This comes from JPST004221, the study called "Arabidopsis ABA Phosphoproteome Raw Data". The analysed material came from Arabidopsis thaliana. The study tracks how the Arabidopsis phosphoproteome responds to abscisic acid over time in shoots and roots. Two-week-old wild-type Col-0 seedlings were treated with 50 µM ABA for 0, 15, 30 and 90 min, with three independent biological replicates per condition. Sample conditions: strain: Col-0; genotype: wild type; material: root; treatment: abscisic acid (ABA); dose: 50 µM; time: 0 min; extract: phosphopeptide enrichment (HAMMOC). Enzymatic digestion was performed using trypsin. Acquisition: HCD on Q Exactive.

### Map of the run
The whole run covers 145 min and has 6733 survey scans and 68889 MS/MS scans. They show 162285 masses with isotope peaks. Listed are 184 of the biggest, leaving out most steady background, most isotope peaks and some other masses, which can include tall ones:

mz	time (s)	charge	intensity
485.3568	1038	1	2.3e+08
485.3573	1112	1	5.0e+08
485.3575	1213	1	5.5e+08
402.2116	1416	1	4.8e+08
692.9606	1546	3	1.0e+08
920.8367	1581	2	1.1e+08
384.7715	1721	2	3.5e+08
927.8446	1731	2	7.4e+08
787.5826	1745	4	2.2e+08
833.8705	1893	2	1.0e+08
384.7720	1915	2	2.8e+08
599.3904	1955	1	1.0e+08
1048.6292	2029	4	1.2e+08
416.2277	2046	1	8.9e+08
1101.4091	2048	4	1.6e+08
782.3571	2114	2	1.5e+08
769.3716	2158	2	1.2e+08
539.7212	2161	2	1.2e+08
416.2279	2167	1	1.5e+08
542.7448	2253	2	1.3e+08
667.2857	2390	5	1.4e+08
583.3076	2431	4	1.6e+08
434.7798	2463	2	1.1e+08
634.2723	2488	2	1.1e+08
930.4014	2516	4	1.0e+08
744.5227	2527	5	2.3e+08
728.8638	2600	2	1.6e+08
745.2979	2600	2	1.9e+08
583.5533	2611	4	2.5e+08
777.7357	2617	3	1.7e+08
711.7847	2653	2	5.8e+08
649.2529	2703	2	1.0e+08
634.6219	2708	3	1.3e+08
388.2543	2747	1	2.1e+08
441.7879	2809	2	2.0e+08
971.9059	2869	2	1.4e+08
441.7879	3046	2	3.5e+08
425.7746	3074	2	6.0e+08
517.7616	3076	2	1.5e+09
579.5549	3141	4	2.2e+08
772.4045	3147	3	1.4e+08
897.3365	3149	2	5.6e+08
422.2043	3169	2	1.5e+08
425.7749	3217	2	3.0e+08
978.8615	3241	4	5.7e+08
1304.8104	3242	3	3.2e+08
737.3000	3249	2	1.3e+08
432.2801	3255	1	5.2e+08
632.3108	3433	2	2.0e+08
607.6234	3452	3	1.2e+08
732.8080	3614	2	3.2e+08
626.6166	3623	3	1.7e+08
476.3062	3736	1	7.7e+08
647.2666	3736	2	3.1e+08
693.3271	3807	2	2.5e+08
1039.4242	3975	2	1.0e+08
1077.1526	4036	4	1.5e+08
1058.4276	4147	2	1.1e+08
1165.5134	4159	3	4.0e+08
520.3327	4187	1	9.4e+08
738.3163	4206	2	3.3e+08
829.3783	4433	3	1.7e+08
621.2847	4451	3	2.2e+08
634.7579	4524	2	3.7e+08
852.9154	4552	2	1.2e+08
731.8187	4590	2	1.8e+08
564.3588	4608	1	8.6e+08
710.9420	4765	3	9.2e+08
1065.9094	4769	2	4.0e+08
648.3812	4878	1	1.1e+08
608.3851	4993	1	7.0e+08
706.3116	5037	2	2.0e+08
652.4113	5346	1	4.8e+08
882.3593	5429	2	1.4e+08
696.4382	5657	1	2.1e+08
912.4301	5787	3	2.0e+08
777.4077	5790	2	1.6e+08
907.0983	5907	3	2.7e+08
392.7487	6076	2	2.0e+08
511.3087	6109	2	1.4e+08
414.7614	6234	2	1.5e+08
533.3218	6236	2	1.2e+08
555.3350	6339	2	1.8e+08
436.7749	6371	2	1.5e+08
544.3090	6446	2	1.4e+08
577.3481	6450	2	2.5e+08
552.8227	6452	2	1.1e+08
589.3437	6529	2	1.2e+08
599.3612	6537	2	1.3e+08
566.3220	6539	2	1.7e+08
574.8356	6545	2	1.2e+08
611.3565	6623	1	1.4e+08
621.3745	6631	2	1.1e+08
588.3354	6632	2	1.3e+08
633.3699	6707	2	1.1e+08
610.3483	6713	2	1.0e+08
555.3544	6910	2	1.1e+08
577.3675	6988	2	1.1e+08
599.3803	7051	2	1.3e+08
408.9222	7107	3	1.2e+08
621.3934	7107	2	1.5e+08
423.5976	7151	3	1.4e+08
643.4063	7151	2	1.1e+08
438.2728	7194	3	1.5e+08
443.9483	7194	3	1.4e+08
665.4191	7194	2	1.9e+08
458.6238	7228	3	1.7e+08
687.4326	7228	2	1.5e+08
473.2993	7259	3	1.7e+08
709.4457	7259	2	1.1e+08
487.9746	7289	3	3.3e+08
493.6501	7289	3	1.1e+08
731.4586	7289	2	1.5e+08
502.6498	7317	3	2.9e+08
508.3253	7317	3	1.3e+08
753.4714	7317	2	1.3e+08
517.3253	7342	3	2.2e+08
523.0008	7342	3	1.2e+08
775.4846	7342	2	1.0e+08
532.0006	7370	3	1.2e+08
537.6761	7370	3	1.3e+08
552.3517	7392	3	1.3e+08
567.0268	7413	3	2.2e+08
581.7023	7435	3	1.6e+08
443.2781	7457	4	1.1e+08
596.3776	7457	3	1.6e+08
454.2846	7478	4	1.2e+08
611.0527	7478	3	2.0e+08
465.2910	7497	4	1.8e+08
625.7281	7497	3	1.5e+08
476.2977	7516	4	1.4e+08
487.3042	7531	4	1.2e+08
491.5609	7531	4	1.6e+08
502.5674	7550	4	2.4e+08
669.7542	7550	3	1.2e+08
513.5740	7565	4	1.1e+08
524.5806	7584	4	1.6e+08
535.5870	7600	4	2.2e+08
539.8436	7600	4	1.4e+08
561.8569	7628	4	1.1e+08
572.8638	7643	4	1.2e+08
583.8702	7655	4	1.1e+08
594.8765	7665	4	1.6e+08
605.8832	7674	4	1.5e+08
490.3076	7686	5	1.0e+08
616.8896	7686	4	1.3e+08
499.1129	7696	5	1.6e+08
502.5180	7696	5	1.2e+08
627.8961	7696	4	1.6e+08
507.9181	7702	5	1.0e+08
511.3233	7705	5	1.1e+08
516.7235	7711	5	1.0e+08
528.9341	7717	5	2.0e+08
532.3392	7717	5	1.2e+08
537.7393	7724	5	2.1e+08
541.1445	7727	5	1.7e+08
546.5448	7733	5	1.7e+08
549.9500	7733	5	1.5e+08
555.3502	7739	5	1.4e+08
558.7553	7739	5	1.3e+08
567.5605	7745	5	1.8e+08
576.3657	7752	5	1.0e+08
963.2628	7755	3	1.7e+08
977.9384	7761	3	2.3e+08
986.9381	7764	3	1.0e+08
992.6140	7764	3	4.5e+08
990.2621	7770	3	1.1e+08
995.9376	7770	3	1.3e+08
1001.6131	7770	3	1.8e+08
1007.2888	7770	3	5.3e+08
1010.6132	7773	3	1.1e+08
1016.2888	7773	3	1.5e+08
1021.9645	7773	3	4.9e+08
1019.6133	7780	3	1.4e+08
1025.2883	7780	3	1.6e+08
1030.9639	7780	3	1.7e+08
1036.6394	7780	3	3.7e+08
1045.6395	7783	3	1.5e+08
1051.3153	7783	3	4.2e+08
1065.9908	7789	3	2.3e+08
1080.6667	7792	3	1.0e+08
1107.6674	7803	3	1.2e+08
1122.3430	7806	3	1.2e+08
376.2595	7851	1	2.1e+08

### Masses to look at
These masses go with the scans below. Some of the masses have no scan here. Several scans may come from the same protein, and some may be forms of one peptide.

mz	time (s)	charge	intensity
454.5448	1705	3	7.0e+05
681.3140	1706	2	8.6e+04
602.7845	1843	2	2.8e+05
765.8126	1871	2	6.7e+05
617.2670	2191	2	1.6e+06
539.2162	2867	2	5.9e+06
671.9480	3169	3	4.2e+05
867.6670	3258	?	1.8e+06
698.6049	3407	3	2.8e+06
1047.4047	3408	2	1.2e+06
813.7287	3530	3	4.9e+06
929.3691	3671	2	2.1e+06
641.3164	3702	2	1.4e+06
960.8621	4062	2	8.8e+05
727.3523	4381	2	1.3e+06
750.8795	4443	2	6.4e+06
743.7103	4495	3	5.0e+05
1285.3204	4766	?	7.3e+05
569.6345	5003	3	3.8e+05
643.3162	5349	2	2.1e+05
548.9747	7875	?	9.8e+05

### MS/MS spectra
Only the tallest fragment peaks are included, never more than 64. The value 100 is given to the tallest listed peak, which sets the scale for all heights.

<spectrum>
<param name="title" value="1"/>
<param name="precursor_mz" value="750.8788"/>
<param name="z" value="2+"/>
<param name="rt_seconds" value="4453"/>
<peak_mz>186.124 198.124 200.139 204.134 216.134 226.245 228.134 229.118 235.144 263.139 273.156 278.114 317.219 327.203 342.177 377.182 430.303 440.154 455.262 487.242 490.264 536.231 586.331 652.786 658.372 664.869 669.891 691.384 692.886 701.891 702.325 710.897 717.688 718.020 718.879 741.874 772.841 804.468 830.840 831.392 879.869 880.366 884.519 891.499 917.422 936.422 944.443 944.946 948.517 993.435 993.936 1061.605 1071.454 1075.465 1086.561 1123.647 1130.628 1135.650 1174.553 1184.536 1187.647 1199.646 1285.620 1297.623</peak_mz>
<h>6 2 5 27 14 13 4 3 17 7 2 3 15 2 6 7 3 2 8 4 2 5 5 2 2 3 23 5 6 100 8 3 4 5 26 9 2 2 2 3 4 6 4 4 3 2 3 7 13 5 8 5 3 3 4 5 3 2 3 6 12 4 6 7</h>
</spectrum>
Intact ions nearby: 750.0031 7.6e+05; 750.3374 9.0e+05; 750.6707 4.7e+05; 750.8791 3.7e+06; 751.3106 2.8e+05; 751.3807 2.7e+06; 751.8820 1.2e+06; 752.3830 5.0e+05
Labelled peaks: 204.134: y2 +GK | 317.219: y3 +I | 430.303: y4 +I | 691.384: y6 +NM[Oxidation] | 804.468: y7 +L | 891.499: y8 +S | 948.517: y9 +G | 1061.605: y10 +L | 1285.620: y12 +GS[Phospho] | 216.134: b2 +SK | 273.156: b3 +G | 440.154: b4 +S[Phospho] | 1071.454: b10 | 536.231: b10^2 | 1184.536: b11 +I | 1297.623: b12 +I | 186.124: y2-18 | 884.519: y9-64 | 1130.628: y11-98 | 1187.647: y12-98 | 658.372: y13-98^2 | 198.124: b2-18 | 342.177: b4-98 | 455.262: b5-98 | 487.242: b10-98^2 | 1086.561: b11-98 | 1199.646: b12-98 | 701.891: precursor-98^2 | 718.879: precursor-64^2 | 741.874: precursor-18^2 | 200.139: int. LN-28 | 228.134: int. LN
Peptide matches:
  SKGS[Phospho]LGSLNM[Oxidation]IIGK, 0.99

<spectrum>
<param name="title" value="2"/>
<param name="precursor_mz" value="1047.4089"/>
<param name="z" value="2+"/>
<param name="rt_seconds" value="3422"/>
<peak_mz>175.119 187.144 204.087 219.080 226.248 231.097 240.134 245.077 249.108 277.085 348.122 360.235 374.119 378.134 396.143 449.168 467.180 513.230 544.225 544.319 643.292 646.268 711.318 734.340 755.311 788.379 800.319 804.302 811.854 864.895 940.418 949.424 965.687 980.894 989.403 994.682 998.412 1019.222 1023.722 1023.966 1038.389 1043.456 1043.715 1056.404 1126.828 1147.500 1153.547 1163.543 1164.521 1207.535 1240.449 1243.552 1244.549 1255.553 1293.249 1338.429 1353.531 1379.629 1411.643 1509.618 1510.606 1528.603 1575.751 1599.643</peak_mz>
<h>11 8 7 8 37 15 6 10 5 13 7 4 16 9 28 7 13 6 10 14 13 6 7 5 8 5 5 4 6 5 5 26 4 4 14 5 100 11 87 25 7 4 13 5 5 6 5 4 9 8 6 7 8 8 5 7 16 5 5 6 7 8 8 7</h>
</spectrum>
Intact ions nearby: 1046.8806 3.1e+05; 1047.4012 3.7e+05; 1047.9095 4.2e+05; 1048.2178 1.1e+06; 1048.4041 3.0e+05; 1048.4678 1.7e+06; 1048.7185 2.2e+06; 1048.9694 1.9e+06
Labelled peaks: 175.119: y1 +R | 360.235: y3 +GK | 544.319: y5 +PS | 711.318: y6 +S[Phospho] | 1056.404: y9 +DDD | 1338.429: y11 +S[Phospho]D | 804.302: y14^2 +GVI | 245.077: b2 +DE | 374.119: b3 +E | 544.225: b5 +LG | 643.292: b6 +V | 1240.449: y11-98 | 1353.531: y12-98 | 1509.618: y14-98 | 755.311: y14-98^2 | 811.854: y15-98^2 | 940.418: b9-98 | 998.412: precursor-98^2
Peptide matches:
  DEELGVIS[Phospho]DDDDS[Phospho]PSGKR, 0.90

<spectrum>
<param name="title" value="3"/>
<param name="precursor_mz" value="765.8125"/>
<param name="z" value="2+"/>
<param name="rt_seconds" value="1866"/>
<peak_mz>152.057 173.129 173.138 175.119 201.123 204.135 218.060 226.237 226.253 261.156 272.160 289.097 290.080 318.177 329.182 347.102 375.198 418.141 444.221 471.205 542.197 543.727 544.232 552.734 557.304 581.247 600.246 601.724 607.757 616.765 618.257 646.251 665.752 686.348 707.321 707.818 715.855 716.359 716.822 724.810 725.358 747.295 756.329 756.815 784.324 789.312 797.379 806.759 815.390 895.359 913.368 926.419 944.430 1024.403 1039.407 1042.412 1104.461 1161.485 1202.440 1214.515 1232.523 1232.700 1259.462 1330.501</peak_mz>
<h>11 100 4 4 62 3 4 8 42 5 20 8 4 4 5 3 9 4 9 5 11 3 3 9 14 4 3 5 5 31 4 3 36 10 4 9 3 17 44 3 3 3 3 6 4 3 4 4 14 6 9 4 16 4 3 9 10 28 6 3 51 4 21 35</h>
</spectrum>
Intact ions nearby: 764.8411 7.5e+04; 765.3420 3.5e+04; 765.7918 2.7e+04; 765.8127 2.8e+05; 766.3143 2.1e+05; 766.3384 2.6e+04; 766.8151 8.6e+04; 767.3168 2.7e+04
Labelled peaks: 204.135: y2 +GK | 261.156: y3 +G | 318.177: y4 +G | 375.198: y5 +G | 542.197: y6 +S[Phospho] | 784.324: y8 +EL | 913.368: y9 +E | 1042.412: y10 +E | 1202.440: y11 +C[Carbamidomethyl] | 601.724: y11^2 | 1259.462: y12 +G | 1330.501: y13 +A | 665.752: y13^2 | 201.123: b2 +TV | 272.160: b3 +A | 329.182: b4 +G | 618.257: b6 +C[Carbamidomethyl]E | 747.295: b7 +E | 444.221: y6-98 | 557.304: y7-98 | 686.348: y8-98 | 815.390: y9-98 | 895.359: y9-18 | 944.430: y10-98 | 1024.403: y10-18 | 1104.461: y11-98 | 552.734: y11-98^2 | 1161.485: y12-98 | 581.247: y12-98^2 | 1232.523: y13-98 | 616.765: y13-98^2 | 471.205: b5-18 | 600.246: b6-18 | 173.129: a2 | 716.822: precursor-98^2 | 218.060: int. GC[Carbamidomethyl] | 289.097: int. AGC[Carbamidomethyl] | 290.080: int. C[Carbamidomethyl]E | 347.102: int. GC[Carbamidomethyl]E | 418.141: int. AGC[Carbamidomethyl]E
Peptide matches:
  TVAGC[Carbamidomethyl]EEELS[Phospho]GGGGK, 0.99

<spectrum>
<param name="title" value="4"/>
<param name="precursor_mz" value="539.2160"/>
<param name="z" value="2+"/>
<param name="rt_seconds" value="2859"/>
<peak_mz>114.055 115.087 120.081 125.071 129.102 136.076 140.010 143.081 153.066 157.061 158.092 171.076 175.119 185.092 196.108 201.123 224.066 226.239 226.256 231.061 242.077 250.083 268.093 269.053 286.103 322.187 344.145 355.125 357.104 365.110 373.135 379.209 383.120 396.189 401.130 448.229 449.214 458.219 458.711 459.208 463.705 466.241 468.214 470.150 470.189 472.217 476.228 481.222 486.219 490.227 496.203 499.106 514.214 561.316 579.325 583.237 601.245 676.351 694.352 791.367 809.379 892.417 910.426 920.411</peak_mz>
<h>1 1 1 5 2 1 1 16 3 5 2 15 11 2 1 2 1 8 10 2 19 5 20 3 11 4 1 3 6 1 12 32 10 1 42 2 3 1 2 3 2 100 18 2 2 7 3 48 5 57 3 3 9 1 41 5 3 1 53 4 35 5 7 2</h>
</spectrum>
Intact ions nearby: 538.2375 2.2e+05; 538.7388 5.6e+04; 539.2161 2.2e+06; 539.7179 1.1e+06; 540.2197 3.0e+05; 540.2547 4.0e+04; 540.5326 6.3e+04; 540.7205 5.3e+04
Labelled peaks: 175.119: y1 +R | 322.187: y2 +F | 379.209: y3 +G | 466.241: y4 +S | 579.325: y5 +L | 694.352: y6 +D | 809.379: y7 +D | 910.426: y8 +T | 269.053: b2 +S[Phospho]T | 499.106: b4 +DD | 158.092: y1-17 | 448.229: y4-18 | 449.214: y4-17 | 561.316: y5-18 | 791.367: y7-18 | 396.189: y7-18^2 | 892.417: y8-18 | 171.076: b2-98 | 286.103: b3-98 | 401.130: b4-98 | 514.214: b5-98 | 601.245: b6-98 | 140.010: a1 | 490.227: precursor-98^2 | 201.123: int. LS | 231.061: int. DD | 344.145: int. DDL | 120.081: Imm-F
Peptide matches:
  S[Phospho]TDDLSGFR, 0.95

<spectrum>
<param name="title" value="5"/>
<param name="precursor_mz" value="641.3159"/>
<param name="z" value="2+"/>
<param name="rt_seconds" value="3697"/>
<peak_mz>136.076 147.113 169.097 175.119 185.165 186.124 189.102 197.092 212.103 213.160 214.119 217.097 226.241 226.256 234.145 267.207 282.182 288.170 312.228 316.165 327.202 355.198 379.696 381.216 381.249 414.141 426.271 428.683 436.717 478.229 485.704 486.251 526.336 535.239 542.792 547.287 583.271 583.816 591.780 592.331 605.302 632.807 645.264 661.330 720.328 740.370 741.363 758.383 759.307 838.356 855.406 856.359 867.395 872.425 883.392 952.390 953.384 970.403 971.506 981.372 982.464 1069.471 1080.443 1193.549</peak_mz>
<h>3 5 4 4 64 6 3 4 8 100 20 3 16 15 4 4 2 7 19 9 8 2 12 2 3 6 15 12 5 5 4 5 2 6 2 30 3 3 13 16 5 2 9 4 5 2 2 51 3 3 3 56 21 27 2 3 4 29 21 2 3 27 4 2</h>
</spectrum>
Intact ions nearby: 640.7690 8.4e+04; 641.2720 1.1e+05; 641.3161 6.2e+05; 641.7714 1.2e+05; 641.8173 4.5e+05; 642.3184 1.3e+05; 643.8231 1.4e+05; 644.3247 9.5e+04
Labelled peaks: 147.113: y1 +K | 234.145: y2 +S | 381.216: y3 +F | 645.264: y5 +PS[Phospho] | 759.307: y6 +N | 856.359: y7 +P | 428.683: y7^2 | 970.403: y8 +N | 485.704: y8^2 | 1069.471: y9 +V | 535.239: y9^2 | 591.780: y10^2 +L | 213.160: b2 +VL | 312.228: b3 +V | 426.271: b4 +N | 547.287: y5-98 | 661.330: y6-98 | 758.383: y7-98 | 838.356: y7-18 | 379.696: y7-98^2 | 872.425: y8-98 | 952.390: y8-18 | 953.384: y8-17 | 436.717: y8-98^2 | 486.251: y9-98^2 | 542.792: y10-98^2 | 583.271: y10-17^2 | 185.165: a2 | 592.331: precursor-98^2 | 632.807: precursor-17^2 | 186.124: int. VN-28 | 212.103: int. NP | 214.119: int. VN | 327.202: int. LVN
Peptide matches:
  VLVNPNPS[Phospho]FSK, 0.95

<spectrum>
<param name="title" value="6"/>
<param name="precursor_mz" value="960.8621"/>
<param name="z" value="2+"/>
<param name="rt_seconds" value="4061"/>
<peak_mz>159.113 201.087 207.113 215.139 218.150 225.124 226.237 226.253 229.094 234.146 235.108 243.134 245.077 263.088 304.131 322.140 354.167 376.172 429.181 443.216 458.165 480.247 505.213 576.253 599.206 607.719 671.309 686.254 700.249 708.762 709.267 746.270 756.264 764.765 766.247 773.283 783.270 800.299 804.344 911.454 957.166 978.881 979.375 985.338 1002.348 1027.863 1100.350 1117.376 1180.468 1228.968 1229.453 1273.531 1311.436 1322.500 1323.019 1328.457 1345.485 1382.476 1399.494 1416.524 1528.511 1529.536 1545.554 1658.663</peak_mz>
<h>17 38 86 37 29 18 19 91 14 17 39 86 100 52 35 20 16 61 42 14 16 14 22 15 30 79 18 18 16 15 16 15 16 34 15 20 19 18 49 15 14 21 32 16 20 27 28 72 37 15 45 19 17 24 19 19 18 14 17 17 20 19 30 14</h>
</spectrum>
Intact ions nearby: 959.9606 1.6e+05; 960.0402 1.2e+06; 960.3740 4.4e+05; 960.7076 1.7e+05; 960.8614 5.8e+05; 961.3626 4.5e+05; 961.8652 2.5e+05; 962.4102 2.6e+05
Labelled peaks: 263.088: y2 +ED | 376.172: y3 +L | 505.213: y4 +E | 576.253: y5 +A | 804.344: y7 +PM | 229.094: b2 +NN | 458.165: b4 +ND | 686.254: b6 +NN | 800.299: b7 +N | 1002.348: b9 +SD | 1117.376: b10 +D | 1345.485: b12 +PM | 1416.524: b13 +A | 1545.554: b14 +E | 1658.663: b15 +L | 245.077: y2-18 | 783.270: b7-17 | 985.338: b9-17 | 1100.350: b10-17 | 1328.457: b12-17 | 1399.494: b13-17 | 1528.511: b14-17 | 429.181: int. PMAE | 443.216: int. AELE | 671.309: int. PMAELE
Peptide matches:
  NNNDNNNSDDPMAELED, 0.99

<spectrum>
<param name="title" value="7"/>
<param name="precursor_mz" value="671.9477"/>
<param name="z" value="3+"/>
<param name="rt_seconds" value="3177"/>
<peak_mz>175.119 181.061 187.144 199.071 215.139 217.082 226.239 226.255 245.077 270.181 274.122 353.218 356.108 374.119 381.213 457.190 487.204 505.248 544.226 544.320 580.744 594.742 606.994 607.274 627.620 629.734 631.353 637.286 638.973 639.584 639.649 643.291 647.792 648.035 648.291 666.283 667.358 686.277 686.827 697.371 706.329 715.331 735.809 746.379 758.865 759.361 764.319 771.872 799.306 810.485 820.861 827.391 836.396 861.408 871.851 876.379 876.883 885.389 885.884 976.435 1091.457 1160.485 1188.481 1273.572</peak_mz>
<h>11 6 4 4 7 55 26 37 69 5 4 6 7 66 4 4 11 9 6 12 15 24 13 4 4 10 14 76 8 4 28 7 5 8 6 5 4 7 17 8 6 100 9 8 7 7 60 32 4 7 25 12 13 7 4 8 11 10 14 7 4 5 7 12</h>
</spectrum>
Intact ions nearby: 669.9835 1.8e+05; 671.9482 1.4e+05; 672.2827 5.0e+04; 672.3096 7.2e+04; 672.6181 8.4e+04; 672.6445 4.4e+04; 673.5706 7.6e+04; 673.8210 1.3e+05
Against scan 2, this peptide measures about 79.98 Da lighter. The peaks in common include that scan's b2, b3, b5, b6, y1 and y5. Moved by the same mass, divided by the ion's charge: scan 2's y9 to 976.435, y14^2 to 764.319.
Labelled peaks: 175.119: y1 +R | 544.320: y5 | 631.353: y6 +S | 746.379: y7 +D | 861.408: y8 +D | 976.435: y9 +D | 1091.457: y10 +D | 629.734: y11^2 +S[Phospho] | 686.277: y12^2 +I | 735.809: y13^2 +V | 764.319: y14^2 +G | 820.861: y15^2 +L | 885.389: y16^2 +E | 245.077: b2 +DE | 374.119: b3 +E | 487.204: b4 +L | 544.226: b5 +G | 643.291: b6 +V | 1160.485: y11-98 | 580.744: y11-98^2 | 1273.572: y12-98 | 637.286: y12-98^2 | 686.827: y13-98^2 | 715.331: y14-98^2 | 771.872: y15-98^2 | 836.396: y16-98^2 | 876.379: y16-18^2 | 356.108: b3-18 | 217.082: a2 | 270.181: int. LGV | 876.883: y16-18^2 isotope | 885.884: y16^2 isotope
Peptide matches:
  DEELGVIS[Phospho]DDDDSPSGKR, 0.99

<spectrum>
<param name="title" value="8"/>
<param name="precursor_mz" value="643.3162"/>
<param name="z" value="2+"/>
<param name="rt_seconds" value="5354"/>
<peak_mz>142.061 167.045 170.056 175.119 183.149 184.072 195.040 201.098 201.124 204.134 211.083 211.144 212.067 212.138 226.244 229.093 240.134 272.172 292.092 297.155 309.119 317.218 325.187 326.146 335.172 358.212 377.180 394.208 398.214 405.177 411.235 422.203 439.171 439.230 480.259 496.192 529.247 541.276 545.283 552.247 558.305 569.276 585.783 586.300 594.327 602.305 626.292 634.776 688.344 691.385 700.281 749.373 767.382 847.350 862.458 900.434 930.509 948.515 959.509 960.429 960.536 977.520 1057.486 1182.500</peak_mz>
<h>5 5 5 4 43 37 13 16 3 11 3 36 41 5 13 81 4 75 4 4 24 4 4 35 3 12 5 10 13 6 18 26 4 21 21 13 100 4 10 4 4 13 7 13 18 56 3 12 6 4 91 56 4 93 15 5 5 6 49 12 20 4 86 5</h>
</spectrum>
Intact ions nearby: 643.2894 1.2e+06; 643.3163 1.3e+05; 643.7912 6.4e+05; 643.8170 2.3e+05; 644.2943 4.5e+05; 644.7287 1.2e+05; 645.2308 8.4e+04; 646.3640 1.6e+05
Labelled peaks: 204.134: y2 +GK | 317.218: y3 +I | 691.385: y6 +NM[Oxidation]I | 948.515: y9 +GSL | 930.509: y9-18 | 240.134: b3-98 | 297.155: b4-98 | 594.327: precursor-98^2
Peptide matches:
  GS[Phospho]LGSLNM[Oxidation]IIGK, 0.30
  GSLGS[Phospho]LNM[Oxidation]IIGK, 0.15
  none of these, 0.55

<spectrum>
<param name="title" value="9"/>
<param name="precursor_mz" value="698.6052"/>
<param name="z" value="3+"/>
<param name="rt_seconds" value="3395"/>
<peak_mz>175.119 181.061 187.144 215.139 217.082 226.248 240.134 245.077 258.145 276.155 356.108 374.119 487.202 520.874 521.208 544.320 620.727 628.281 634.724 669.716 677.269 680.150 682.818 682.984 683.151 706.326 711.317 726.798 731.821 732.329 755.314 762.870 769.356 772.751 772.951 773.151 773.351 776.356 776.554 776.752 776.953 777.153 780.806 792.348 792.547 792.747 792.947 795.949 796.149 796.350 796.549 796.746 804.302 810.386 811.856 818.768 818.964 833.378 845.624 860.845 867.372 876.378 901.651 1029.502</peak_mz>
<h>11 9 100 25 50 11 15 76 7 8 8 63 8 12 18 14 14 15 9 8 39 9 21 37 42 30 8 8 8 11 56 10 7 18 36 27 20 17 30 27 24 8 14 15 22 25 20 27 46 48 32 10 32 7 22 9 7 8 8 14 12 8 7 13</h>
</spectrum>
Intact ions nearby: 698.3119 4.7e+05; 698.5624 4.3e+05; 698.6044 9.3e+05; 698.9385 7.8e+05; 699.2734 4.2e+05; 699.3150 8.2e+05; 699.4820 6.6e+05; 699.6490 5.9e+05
The same neutral mass as scan 2, at another charge and at about the same time. Recurring here: that scan's b2, b3, y1, y5, y6 and y14^2.
Labelled peaks: 175.119: y1 +R | 544.320: y5 | 711.317: y6 +S[Phospho] | 669.716: y11^2 | 804.302: y14^2 +GVI | 860.845: y15^2 +L | 245.077: b2 +DE | 374.119: b3 +E | 487.202: b4 +L | 620.727: y11-98^2 | 677.269: y12-98^2 | 726.798: y13-98^2 | 755.314: y14-98^2 | 811.856: y15-98^2 | 876.378: y16-98^2 | 356.108: b3-18 | 217.082: a2
Peptide matches:
  DEELGVIS[Phospho]DDDDS[Phospho]PSGKR, 0.98

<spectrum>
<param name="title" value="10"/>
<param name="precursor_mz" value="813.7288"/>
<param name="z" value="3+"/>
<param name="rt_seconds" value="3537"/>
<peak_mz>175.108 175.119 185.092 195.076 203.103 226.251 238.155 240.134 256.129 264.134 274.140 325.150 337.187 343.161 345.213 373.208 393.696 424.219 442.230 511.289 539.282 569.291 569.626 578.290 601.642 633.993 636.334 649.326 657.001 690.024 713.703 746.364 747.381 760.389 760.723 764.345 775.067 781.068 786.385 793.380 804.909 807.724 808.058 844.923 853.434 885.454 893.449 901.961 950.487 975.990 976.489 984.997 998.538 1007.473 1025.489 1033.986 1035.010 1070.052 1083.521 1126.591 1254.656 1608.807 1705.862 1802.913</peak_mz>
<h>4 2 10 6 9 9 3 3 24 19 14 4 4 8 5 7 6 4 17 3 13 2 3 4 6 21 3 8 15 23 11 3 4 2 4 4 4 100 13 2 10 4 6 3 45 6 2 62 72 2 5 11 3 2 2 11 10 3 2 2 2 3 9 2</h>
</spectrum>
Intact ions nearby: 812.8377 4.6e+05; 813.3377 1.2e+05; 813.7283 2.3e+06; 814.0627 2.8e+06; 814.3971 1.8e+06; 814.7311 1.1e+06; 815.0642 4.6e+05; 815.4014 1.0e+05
Labelled peaks: 175.119: y1 +R | 578.290: y5 | 649.326: y6 +A | 786.385: y7 +H | 393.696: y7^2 | 885.454: y8 +V | 998.538: y9 +L | 1126.591: y10 +Q | 1254.656: y11 +Q | 1608.807: y14 +PQE | 804.909: y14^2 | 1705.862: y15 +P | 853.434: y15^2 | 1802.913: y16 +P | 901.961: y16^2 | 950.487: y17^2 +P | 1033.986: y18^2 +S[Phospho] | 1083.521: y19^2 +V | 746.364: y20^3 +A | 203.103: b2 +TT | 274.140: b3 +A | 373.208: b4 +V | 747.381: y13-18^2 | 844.923: y15-17^2 | 893.449: y16-17^2 | 984.997: y18-98^2 | 1070.052: y20-98^2 | 185.092: b2-18 | 256.129: b3-18 | 442.230: b5-98 | 539.282: b6-98 | 636.334: b7-98 | 175.108: a2 | 345.213: a4 | 781.068: precursor-98^3 | 807.724: precursor-18^3 | 808.058: precursor-17^3
Peptide matches:
  TTAVS[Phospho]PPPPQEQQLVHASQTSR, 0.99

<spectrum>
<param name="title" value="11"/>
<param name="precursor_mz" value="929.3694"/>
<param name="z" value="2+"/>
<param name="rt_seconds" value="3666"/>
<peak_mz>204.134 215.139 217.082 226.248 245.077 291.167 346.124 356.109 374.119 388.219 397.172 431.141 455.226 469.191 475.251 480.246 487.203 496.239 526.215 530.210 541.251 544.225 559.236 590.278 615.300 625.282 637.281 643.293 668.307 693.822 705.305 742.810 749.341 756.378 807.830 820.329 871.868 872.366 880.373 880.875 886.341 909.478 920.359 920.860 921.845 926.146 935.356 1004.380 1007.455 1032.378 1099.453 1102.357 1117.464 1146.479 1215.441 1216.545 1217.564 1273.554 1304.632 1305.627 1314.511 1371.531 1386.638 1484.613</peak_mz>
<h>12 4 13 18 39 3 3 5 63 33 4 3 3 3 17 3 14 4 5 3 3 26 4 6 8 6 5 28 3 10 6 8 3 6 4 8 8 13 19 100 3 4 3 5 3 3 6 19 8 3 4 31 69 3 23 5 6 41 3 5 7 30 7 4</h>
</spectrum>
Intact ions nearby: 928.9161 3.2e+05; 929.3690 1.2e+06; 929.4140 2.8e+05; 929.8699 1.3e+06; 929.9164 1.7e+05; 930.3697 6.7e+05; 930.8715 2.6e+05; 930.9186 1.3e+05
Against scan 7, this peptide measures about 156.10 Da lighter. Recurring here: that scan's b2, b3, b4, b5 and b6. Moved by the same mass: scan 7's y5 to 388.219 (y4 here), y6 to 475.251 (y5 here), y7 to 590.278 (y6 here), y8 to 705.305 (y7 here), y9 to 820.329 (y8 here).
Labelled peaks: 204.134: y2 +GK | 291.167: y3 +S | 388.219: y4 +P | 475.251: y5 +S | 590.278: y6 +D | 705.305: y7 +D | 820.329: y8 +D | 935.356: y9 +D | 1102.357: y10 +S[Phospho] | 1215.441: y11 +I | 1314.511: y12 +V | 1371.531: y13 +G | 1484.613: y14 +L | 742.810: y14^2 | 245.077: b2 +DE | 374.119: b3 +E | 487.203: b4 +L | 544.225: b5 +G | 643.293: b6 +V | 756.378: b7 +I | 1004.380: y10-98 | 1117.464: y11-98 | 559.236: y11-98^2 | 1273.554: y13-98 | 637.281: y13-98^2 | 1386.638: y14-98 | 693.822: y14-98^2 | 356.109: b3-18 | 469.191: b4-18 | 526.215: b5-18 | 625.282: b6-18 | 217.082: a2 | 346.124: a3 | 615.300: a6 | 880.373: precursor-98^2 | 920.359: precursor-18^2 | 920.860: precursor-17^2
Peptide matches:
  DEELGVIS[Phospho]DDDDSPSGK, 0.99

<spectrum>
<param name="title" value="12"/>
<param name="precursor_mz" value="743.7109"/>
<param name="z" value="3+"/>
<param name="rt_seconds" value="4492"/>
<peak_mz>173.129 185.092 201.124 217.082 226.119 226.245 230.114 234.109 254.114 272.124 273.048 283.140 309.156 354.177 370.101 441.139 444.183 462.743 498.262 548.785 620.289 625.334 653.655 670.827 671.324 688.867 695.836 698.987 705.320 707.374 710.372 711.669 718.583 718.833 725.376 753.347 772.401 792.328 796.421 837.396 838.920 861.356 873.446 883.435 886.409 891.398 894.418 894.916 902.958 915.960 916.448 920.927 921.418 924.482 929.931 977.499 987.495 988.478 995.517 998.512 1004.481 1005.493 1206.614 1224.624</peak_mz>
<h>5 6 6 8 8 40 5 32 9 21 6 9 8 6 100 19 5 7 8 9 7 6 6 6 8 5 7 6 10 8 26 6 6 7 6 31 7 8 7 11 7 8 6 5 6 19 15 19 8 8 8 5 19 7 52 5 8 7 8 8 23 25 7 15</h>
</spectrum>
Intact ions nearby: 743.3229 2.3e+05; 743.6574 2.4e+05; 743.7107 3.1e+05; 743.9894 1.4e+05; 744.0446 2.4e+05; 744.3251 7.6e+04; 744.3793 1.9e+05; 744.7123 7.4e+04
Labelled peaks: 234.109: y2 +TN | 1005.493: y10 | 796.421: b8 | 924.482: b9 +Q | 462.743: b9^2 | 995.517: b10 +A | 498.262: b10^2 | 548.785: b11^2 +T | 1224.624: b12 +Q | 998.512: b20^2 | 217.082: y2-17 | 987.495: y10-18 | 988.478: y10-17 | 707.374: b7-18 | 977.499: b10-18 | 1206.614: b12-18 | 201.124: a2 | 226.119: int. PGA | 230.114: int. GAT | 254.114: int. AAE-18 | 272.124: int. AAE | 283.140: int. QPG | 354.177: int. QPGA
Peptide matches:
  EVKPAAEAQATQPGATIANFTN, 0.90

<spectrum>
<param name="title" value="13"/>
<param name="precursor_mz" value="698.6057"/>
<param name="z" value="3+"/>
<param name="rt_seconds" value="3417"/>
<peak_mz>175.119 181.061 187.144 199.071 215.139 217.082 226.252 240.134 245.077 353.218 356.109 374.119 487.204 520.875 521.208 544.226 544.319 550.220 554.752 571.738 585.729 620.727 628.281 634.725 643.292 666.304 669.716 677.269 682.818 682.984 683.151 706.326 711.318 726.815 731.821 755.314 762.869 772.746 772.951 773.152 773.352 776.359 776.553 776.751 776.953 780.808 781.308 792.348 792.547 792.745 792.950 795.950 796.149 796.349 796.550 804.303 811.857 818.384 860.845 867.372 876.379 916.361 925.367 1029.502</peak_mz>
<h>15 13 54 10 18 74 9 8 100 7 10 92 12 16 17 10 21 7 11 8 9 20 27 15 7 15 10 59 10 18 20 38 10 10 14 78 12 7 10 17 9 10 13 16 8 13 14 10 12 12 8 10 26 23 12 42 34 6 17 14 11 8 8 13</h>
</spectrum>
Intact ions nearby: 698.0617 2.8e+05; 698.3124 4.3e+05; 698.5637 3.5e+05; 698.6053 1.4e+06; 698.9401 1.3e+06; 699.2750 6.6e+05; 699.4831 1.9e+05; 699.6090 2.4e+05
Same precursor as scan 9 and at about the same time. Shared peaks include scan 9's b3, b4, y1, y5, y6, y11^2, y14^2 and y15^2.
Labelled peaks: 175.119: y1 +R | 544.319: y5 | 711.318: y6 +S[Phospho] | 669.716: y11^2 | 804.303: y14^2 +GVI | 860.845: y15^2 +L | 925.367: y16^2 +E | 245.077: b2 +DE | 374.119: b3 +E | 487.204: b4 +L | 544.226: b5 +G | 643.292: b6 +V | 620.727: y11-98^2 | 677.269: y12-98^2 | 755.314: y14-98^2 | 811.857: y15-98^2 | 876.379: y16-98^2 | 916.361: y16-18^2 | 356.109: b3-18 | 217.082: a2
Peptide matches:
  DEELGVIS[Phospho]DDDDS[Phospho]PSGKR, 0.98

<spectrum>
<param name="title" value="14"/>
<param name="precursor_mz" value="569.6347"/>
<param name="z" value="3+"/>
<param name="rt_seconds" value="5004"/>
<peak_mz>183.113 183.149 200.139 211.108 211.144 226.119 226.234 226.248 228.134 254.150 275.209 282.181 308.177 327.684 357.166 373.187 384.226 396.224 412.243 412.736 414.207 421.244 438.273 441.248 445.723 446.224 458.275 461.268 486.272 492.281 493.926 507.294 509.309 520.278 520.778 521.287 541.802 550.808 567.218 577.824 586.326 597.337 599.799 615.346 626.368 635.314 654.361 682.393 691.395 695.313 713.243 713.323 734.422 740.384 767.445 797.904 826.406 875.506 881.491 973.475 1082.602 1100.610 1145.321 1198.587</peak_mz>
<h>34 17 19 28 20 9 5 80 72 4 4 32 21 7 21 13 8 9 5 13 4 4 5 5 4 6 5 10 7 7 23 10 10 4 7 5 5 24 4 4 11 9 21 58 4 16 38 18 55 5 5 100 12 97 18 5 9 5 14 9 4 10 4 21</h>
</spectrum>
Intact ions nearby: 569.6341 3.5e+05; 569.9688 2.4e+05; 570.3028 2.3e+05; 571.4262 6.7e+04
Labelled peaks: 275.209: y2 +KK | 713.323: y6 | 357.166: y6^2 | 826.406: y7 +I | 973.475: y8 +F | 1198.587: y10 +PQ | 599.799: y10^2 | 635.314: y11^2 +A | 740.384: y13^2 +PL | 493.926: y13^3 | 228.134: b2 +LN | 438.273: b4 +PL | 509.309: b5 +A | 734.422: b7 +PQ | 881.491: b8 +F | 615.346: y6-98 | 695.313: y6-18 | 308.177: y6-98^2 | 875.506: y8-98 | 1100.610: y10-98 | 550.808: y10-98^2 | 586.326: y11-98^2 | 691.395: y13-98^2 | 211.108: b2-17 | 421.244: b4-17 | 492.281: b5-17 | 200.139: a2 | 183.149: int. PL-28 | 211.144: int. PL | 226.119: int. PQ | 282.181: int. PLA | 373.187: int. PQF | 396.224: int. NPLA | 486.272: int. PQFI | 507.294: int. PLAPQ | 567.218: int. PSSS[Phospho]K | 654.361: int. PLAPQF
Peptide matches:
  LNPLAPQFIPSSS[Phospho]KK, 0.50
  LNPLAPQFIPSS[Phospho]SKK, 0.35
  LNPLAPQFIPS[Phospho]SSKK, 0.10

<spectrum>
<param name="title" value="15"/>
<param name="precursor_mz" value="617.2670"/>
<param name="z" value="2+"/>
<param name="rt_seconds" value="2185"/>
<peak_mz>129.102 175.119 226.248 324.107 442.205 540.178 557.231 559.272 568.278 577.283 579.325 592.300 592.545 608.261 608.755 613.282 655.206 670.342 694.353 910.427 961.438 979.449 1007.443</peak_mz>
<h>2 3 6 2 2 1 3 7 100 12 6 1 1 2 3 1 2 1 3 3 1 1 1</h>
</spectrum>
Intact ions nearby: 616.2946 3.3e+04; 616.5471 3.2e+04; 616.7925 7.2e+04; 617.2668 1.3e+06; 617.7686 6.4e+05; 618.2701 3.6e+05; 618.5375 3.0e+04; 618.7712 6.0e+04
Compared with scan 4, the neutral mass is about 156.10 Da heavier. The peaks in common include scan 4's y1, y5, y6 and y8. Moved by the same mass: that scan's b4 to 655.206 (b5 here).
Labelled peaks: 175.119: y1 +R | 579.325: y5 | 694.353: y6 +D | 910.427: y8 +TD | 324.107: b2 +RS[Phospho] | 540.178: b4 +TD | 655.206: b5 +D | 979.449: y9-98 | 442.205: b4-98 | 557.231: b5-98 | 961.438: b9-98 | 568.278: precursor-98^2 | 608.261: precursor-18^2 | 608.755: precursor-17^2
Peptide matches:
  RS[Phospho]TDDLSGFR, 0.98

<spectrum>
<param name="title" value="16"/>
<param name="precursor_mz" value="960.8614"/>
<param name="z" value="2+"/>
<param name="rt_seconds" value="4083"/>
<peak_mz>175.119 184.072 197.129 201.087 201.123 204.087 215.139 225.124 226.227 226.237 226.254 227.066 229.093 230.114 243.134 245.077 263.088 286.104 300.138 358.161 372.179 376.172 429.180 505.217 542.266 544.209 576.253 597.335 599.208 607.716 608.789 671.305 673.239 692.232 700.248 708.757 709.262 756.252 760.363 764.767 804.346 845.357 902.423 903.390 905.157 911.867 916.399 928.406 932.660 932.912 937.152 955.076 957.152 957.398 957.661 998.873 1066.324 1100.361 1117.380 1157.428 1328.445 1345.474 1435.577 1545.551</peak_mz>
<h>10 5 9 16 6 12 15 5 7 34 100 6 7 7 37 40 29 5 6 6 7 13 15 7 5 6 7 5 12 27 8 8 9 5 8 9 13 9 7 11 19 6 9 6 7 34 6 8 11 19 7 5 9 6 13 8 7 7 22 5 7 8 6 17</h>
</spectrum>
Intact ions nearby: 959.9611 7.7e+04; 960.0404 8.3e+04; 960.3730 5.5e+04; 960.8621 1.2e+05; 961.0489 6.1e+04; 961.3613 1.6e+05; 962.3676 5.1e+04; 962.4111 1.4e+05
The same precursor as scan 6 and at about the same time. Recurring here: scan 6's b10, b12, b14, y2, y3, y4, y5 and y7.
Labelled peaks: 263.088: y2 +ED | 376.172: y3 +L | 505.217: y4 +E | 576.253: y5 +A | 804.346: y7 +PM | 229.093: b2 +NN | 1117.380: b10 | 1345.474: b12 +PM | 1545.551: b14 +AE | 245.077: y2-18 | 358.161: y3-18 | 1100.361: b10-17 | 1328.445: b12-17 | 300.138: int. PMA | 372.179: int. ELE | 429.180: int. PMAE | 542.266: int. PMAEL | 671.305: int. PMAELE
Peptide matches:
  NNNDNNNSDDPMAELED, 0.90

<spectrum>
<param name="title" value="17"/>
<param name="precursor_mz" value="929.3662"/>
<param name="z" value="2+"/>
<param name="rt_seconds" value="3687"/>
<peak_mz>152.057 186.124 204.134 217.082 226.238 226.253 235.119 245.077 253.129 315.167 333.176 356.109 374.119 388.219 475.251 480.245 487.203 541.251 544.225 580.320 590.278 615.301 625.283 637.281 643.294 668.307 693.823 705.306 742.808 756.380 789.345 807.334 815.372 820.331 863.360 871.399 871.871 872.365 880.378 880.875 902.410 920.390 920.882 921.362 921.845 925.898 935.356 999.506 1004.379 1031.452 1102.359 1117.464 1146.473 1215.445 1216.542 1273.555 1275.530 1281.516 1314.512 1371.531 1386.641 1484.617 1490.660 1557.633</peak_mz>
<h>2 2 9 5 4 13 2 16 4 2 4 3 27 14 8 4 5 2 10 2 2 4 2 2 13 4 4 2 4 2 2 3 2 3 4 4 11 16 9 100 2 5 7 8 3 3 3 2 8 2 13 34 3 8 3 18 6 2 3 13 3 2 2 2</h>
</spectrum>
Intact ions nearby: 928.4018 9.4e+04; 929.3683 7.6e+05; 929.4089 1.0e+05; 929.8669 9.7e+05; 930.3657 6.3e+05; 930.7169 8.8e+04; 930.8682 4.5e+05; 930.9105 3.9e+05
The same precursor as scan 11 and at about the same time. Recurring here: that scan's y8, y9, y10, y11, y12, y13, y14 and y14^2.
Labelled peaks: 204.134: y2 +GK | 388.219: y4 +PS | 475.251: y5 +S | 590.278: y6 +D | 705.306: y7 +D | 820.331: y8 +D | 935.356: y9 +D | 1102.359: y10 +S[Phospho] | 1215.445: y11 +I | 1314.512: y12 +V | 1371.531: y13 +G | 1484.617: y14 +L | 742.808: y14^2 | 807.334: y15^2 +E | 245.077: b2 +DE | 374.119: b3 +E | 487.203: b4 +L | 544.225: b5 +G | 643.294: b6 +V | 756.380: b7 +I | 186.124: y2-18 | 1004.379: y10-98 | 1117.464: y11-98 | 1216.542: y12-98 | 1273.555: y13-98 | 637.281: y13-98^2 | 1386.641: y14-98 | 693.823: y14-98^2 | 356.109: b3-18 | 625.283: b6-18 | 217.082: a2 | 615.301: a6 | 880.378: precursor-98^2
Peptide matches:
  DEELGVIS[Phospho]DDDDSPSGK, 0.99

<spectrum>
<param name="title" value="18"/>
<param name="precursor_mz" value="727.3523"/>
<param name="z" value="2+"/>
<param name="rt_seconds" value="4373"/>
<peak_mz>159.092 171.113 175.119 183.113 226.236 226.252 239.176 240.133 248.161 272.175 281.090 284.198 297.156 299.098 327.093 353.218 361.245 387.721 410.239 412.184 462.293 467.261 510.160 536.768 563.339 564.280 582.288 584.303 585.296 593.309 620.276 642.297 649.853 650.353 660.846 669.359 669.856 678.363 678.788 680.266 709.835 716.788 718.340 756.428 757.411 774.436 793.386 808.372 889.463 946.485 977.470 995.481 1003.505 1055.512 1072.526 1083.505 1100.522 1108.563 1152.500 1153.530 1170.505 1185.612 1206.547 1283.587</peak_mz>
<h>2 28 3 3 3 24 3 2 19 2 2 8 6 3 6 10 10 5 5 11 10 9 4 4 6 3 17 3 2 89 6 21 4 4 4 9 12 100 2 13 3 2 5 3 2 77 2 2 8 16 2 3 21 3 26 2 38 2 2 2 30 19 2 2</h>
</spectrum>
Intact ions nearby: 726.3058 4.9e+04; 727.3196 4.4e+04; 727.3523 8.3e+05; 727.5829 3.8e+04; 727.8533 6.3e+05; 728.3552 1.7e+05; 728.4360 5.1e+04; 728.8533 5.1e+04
Labelled peaks: 248.161: y2 +TK | 361.245: y3 +L | 462.293: y4 +T | 563.339: y5 +T | 774.436: y7 +PN | 387.721: y7^2 | 889.463: y8 +D | 946.485: y9 +G | 1003.505: y10 +G | 1170.505: y11 +S[Phospho] | 1283.587: y12 +L | 642.297: y12^2 | 171.113: b2 +GI | 284.198: b3 +L | 680.266: b7 | 1206.547: b12 | 756.428: y7-18 | 757.411: y7-17 | 1072.526: y11-98 | 1152.500: y11-18 | 536.768: y11-98^2 | 1185.612: y12-98 | 593.309: y12-98^2 | 649.853: y13-98^2 | 353.218: b4-98 | 410.239: b5-98 | 467.261: b6-98 | 582.288: b7-98 | 793.386: b9-98 | 995.481: b11-98 | 1108.563: b12-98 | 678.363: precursor-98^2 | 718.340: precursor-18^2 | 281.090: int. LS[Phospho] | 650.353: y13-98^2 isotope
Peptide matches:
  GILS[Phospho]GGDPNTTLTK, 0.99

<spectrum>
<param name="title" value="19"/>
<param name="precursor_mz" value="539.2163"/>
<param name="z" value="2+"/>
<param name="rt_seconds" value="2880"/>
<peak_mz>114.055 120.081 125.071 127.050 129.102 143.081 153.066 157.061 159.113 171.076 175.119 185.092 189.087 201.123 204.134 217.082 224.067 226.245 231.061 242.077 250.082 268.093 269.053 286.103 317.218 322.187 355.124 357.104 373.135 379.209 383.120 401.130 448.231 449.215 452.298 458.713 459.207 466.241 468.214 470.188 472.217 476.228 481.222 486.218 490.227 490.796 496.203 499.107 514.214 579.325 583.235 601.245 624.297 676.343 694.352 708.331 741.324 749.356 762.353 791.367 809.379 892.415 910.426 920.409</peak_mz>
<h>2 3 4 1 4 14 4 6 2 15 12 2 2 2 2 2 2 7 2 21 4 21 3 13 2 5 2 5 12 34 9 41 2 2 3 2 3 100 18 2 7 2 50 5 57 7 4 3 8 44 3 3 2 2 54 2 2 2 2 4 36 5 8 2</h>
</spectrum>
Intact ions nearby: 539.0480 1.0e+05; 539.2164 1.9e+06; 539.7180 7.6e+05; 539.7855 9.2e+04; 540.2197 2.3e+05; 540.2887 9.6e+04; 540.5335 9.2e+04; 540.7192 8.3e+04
Same precursor as scan 4 and at about the same time. Shared peaks include scan 4's y1, y2, y3, y4, y5, y6, y7 and y8.
Labelled peaks: 175.119: y1 +R | 322.187: y2 +F | 379.209: y3 +G | 466.241: y4 +S | 579.325: y5 +L | 694.352: y6 +D | 809.379: y7 +D | 910.426: y8 +T | 269.053: b2 +S[Phospho]T | 499.107: b4 +DD | 448.231: y4-18 | 449.215: y4-17 | 676.343: y6-18 | 791.367: y7-18 | 892.415: y8-18 | 171.076: b2-98 | 286.103: b3-98 | 401.130: b4-98 | 514.214: b5-98 | 601.245: b6-98 | 490.227: precursor-98^2 | 189.087: int. TD-28 | 201.123: int. LS | 217.082: int. TD | 231.061: int. DD | 120.081: Imm-F
Peptide matches:
  S[Phospho]TDDLSGFR, 0.95

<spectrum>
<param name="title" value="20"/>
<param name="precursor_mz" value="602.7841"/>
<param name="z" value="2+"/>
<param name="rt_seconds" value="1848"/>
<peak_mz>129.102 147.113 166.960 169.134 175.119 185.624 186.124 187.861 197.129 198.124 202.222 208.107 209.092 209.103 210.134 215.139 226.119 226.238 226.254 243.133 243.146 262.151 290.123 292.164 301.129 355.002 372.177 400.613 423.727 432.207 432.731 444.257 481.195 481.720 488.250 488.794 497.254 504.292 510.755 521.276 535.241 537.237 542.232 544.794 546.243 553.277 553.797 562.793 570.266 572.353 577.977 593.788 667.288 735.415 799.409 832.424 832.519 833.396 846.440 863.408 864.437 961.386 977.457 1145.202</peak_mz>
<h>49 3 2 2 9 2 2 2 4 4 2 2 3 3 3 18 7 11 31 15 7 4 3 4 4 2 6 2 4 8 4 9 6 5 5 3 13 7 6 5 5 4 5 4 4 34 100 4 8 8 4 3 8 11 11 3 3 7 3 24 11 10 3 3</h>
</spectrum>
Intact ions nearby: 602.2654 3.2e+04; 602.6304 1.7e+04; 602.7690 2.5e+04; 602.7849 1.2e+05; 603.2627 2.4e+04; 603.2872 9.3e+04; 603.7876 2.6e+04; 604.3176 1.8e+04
Labelled peaks: 175.119: y1 +R | 262.151: y2 +S | 542.232: y4 +S[Phospho]I | 833.396: y6 +YK | 481.720: y7^2 +E | 546.243: y8^2 +E | 243.133: b2 +LE | 372.177: b3 +E | 535.241: b4 +Y | 444.257: y4-98 | 572.353: y5-98 | 735.415: y6-98 | 432.731: y7-98^2 | 497.254: y8-98^2 | 537.237: y8-18^2 | 215.139: a2 | 553.797: precursor-98^2 | 292.164: int. YK
Peptide matches:
  LEEYKS[Phospho]ISR, 0.45
  LEEYKS[Phospho]LSR, 0.45

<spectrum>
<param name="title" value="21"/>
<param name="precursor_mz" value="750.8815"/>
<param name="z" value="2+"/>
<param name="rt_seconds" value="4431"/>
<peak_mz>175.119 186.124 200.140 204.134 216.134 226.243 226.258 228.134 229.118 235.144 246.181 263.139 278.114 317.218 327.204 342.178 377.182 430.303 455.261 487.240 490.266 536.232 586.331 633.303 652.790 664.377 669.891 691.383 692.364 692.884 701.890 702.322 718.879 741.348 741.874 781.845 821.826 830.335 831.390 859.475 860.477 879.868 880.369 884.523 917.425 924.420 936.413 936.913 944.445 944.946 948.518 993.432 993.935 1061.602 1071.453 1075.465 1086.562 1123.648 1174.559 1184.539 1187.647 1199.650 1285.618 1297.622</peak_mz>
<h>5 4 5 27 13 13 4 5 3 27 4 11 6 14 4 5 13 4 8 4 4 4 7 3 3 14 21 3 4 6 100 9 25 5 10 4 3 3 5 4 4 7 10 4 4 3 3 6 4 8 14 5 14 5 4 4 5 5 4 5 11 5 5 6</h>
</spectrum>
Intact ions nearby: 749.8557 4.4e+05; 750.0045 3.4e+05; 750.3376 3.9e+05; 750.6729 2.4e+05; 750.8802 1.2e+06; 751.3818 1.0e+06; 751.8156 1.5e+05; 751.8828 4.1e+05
The same precursor as scan 1 and at about the same time. Shared peaks include that scan's b12, y2, y3, y4, y6, y9, y10 and y12.
Labelled peaks: 204.134: y2 +GK | 317.218: y3 +I | 430.303: y4 +I | 691.383: y6 +NM[Oxidation] | 948.518: y9 +GSL | 1061.602: y10 +L | 1285.618: y12 +GS[Phospho] | 216.134: b2 +SK | 924.420: b9 | 1071.453: b10 +M[Oxidation] | 536.232: b10^2 | 1184.539: b11 +I | 1297.622: b12 +I | 186.124: y2-18 | 884.523: y9-64 | 1187.647: y12-98 | 342.178: b4-98 | 455.261: b5-98 | 487.240: b10-98^2 | 1086.562: b11-98 | 1199.650: b12-98 | 701.890: precursor-98^2 | 718.879: precursor-64^2 | 741.874: precursor-18^2 | 200.140: int. LN-28 | 228.134: int. LN
Peptide matches:
  SKGS[Phospho]LGSLNM[Oxidation]IIGK, 0.99

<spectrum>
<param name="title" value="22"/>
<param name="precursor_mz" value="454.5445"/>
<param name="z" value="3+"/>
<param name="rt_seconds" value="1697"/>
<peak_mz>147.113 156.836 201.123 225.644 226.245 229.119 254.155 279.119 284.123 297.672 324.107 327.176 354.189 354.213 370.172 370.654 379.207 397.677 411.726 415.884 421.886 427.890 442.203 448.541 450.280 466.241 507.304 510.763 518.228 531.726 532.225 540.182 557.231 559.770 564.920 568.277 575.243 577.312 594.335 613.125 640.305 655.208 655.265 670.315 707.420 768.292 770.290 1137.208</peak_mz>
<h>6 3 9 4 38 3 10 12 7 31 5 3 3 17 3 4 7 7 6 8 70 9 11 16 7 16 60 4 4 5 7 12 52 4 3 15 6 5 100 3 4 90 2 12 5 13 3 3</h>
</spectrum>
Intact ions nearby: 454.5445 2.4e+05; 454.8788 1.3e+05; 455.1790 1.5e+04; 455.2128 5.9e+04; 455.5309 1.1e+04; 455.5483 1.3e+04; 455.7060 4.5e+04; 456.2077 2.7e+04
Against scan 15, the neutral mass is about 128.09 Da heavier. Shared peaks include scan 15's b2, b4 and b5. Moved by the same mass: scan 15's y5 to 707.420 (y6 here).
Labelled peaks: 147.113: y1 +K | 450.280: y3 +FR | 225.644: y3^2 | 507.304: y4 +G | 254.155: y4^2 | 594.335: y5 +S | 297.672: y5^2 | 707.420: y6 +L | 354.213: y6^2 | 411.726: y7^2 +D | 324.107: b2 +RS[Phospho] | 540.182: b4 +TD | 655.208: b5 +D | 768.292: b6 +L | 577.312: y5-17 | 510.763: y9-18^2 | 327.176: b3-98 | 442.203: b4-98 | 557.231: b5-98 | 279.119: b5-98^2 | 670.315: b6-98 | 421.886: precursor-98^3 | 448.541: precursor-18^3 | 201.123: int. LS | 229.119: int. DL
Peptide matches:
  RS[Phospho]TDDLSGFRK, 0.85
  RST[Phospho]DDLSGFRK, 0.10

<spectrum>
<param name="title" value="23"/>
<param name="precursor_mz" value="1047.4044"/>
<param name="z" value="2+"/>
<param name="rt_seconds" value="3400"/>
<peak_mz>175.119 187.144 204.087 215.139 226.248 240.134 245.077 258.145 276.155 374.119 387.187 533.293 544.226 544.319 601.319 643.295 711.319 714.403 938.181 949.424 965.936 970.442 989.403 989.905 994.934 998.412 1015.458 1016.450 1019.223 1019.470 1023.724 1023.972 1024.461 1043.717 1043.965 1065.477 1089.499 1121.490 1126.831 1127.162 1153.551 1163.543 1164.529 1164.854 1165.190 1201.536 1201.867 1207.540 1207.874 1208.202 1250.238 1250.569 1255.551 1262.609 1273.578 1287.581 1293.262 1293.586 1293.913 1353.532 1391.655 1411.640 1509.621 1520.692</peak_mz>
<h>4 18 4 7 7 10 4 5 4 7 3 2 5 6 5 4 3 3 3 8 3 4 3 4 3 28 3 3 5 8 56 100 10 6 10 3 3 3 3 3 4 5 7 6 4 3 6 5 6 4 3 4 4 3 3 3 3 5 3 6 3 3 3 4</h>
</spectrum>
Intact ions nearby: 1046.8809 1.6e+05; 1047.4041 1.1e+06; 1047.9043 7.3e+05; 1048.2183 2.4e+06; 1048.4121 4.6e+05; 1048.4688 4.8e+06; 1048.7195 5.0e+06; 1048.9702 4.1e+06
Same neutral mass as scan 9, in a different charge state and at about the same time. Recurring here: that scan's b2, b3, y1, y5 and y6.
Labelled peaks: 175.119: y1 +R | 544.319: y5 | 711.319: y6 +S[Phospho] | 245.077: b2 +DE | 374.119: b3 +E | 544.226: b5 +LG | 643.295: b6 +V | 1353.532: y12-98 | 1509.621: y14-98 | 998.412: precursor-98^2
Peptide matches:
  DEELGVIS[Phospho]DDDDS[Phospho]PSGKR, 0.98

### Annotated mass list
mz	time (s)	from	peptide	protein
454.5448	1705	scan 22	RS[Phospho]TDDLSGFRK (site uncertain)	hypothetical protein (A0A7G2DXT7)
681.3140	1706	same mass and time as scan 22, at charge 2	RS[Phospho]TDDLSGFRK (site uncertain)	hypothetical protein (A0A7G2DXT7)
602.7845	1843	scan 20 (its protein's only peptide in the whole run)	LEEYKS[Phospho]ISR (I or L uncertain)	DAR6 (rests on one peptide)
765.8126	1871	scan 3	TVAGC[Carbamidomethyl]EEELS[Phospho]GGGGK	BPM4
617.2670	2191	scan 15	RS[Phospho]TDDLSGFR	hypothetical protein (A0A7G2DXT7)
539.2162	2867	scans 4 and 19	S[Phospho]TDDLSGFR	hypothetical protein (A0A7G2DXT7)
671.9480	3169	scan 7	DEELGVIS[Phospho]DDDDSPSGKR	SNARE associated Golgi protein family (F4IBM1)
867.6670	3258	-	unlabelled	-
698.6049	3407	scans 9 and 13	DEELGVIS[Phospho]DDDDS[Phospho]PSGKR	SNARE associated Golgi protein family (F4IBM1)
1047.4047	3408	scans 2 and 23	DEELGVIS[Phospho]DDDDS[Phospho]PSGKR	SNARE associated Golgi protein family (F4IBM1)
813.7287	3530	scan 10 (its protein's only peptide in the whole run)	TTAVS[Phospho]PPPPQEQQLVHASQTSR	Ribosomal protein L1p/L10e family (Q9LXT5) (rests on one peptide)
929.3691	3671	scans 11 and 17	DEELGVIS[Phospho]DDDDSPSGK	SNARE associated Golgi protein family (F4IBM1)
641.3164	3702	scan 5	VLVNPNPS[Phospho]FSK	hypothetical protein (A0A7G2DXT7)
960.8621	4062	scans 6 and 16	NNNDNNNSDDPMAELED	BPM4
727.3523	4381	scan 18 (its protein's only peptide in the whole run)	GILS[Phospho]GGDPNTTLTK	HSFA5 (rests on one peptide)
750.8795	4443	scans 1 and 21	SKGS[Phospho]LGSLNM[Oxidation]IIGK	BZIP68
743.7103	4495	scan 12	EVKPAAEAQATQPGATIANFTN	Methionine aminopeptidase (A0A7G2DUE0)
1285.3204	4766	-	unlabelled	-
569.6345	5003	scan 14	LNPLAPQFIPSSS[Phospho]KK (site uncertain)	hypothetical protein (A0A7G2DXT7)
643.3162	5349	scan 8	GS[Phospho]LGSLNM[Oxidation]IIGK (only a guess)	BZIP68, if the peptide is right
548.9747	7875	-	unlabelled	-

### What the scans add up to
- Scans 2, 7, 9, 11, 13, 17 and 23: 2 peptides of SNARE associated Golgi protein family (At1g71940, F4IBM1). These scans cover residues 10-27 of its 306 residues.
- Scans 3, 6 and 16: 2 peptides of BTB/POZ and MATH domain-containing protein 4 (BPM4, Q9SRV1). These scans cover residues 386-400 and 449-465 of its 465 residues.
- Scans 4, 5, 14, 15, 19 and 22: 5 peptides of hypothetical protein (AT9943_LOCUS2790, A0A7G2DXT7). These scans cover residues 94-104 and 166-191 of its 693 residues.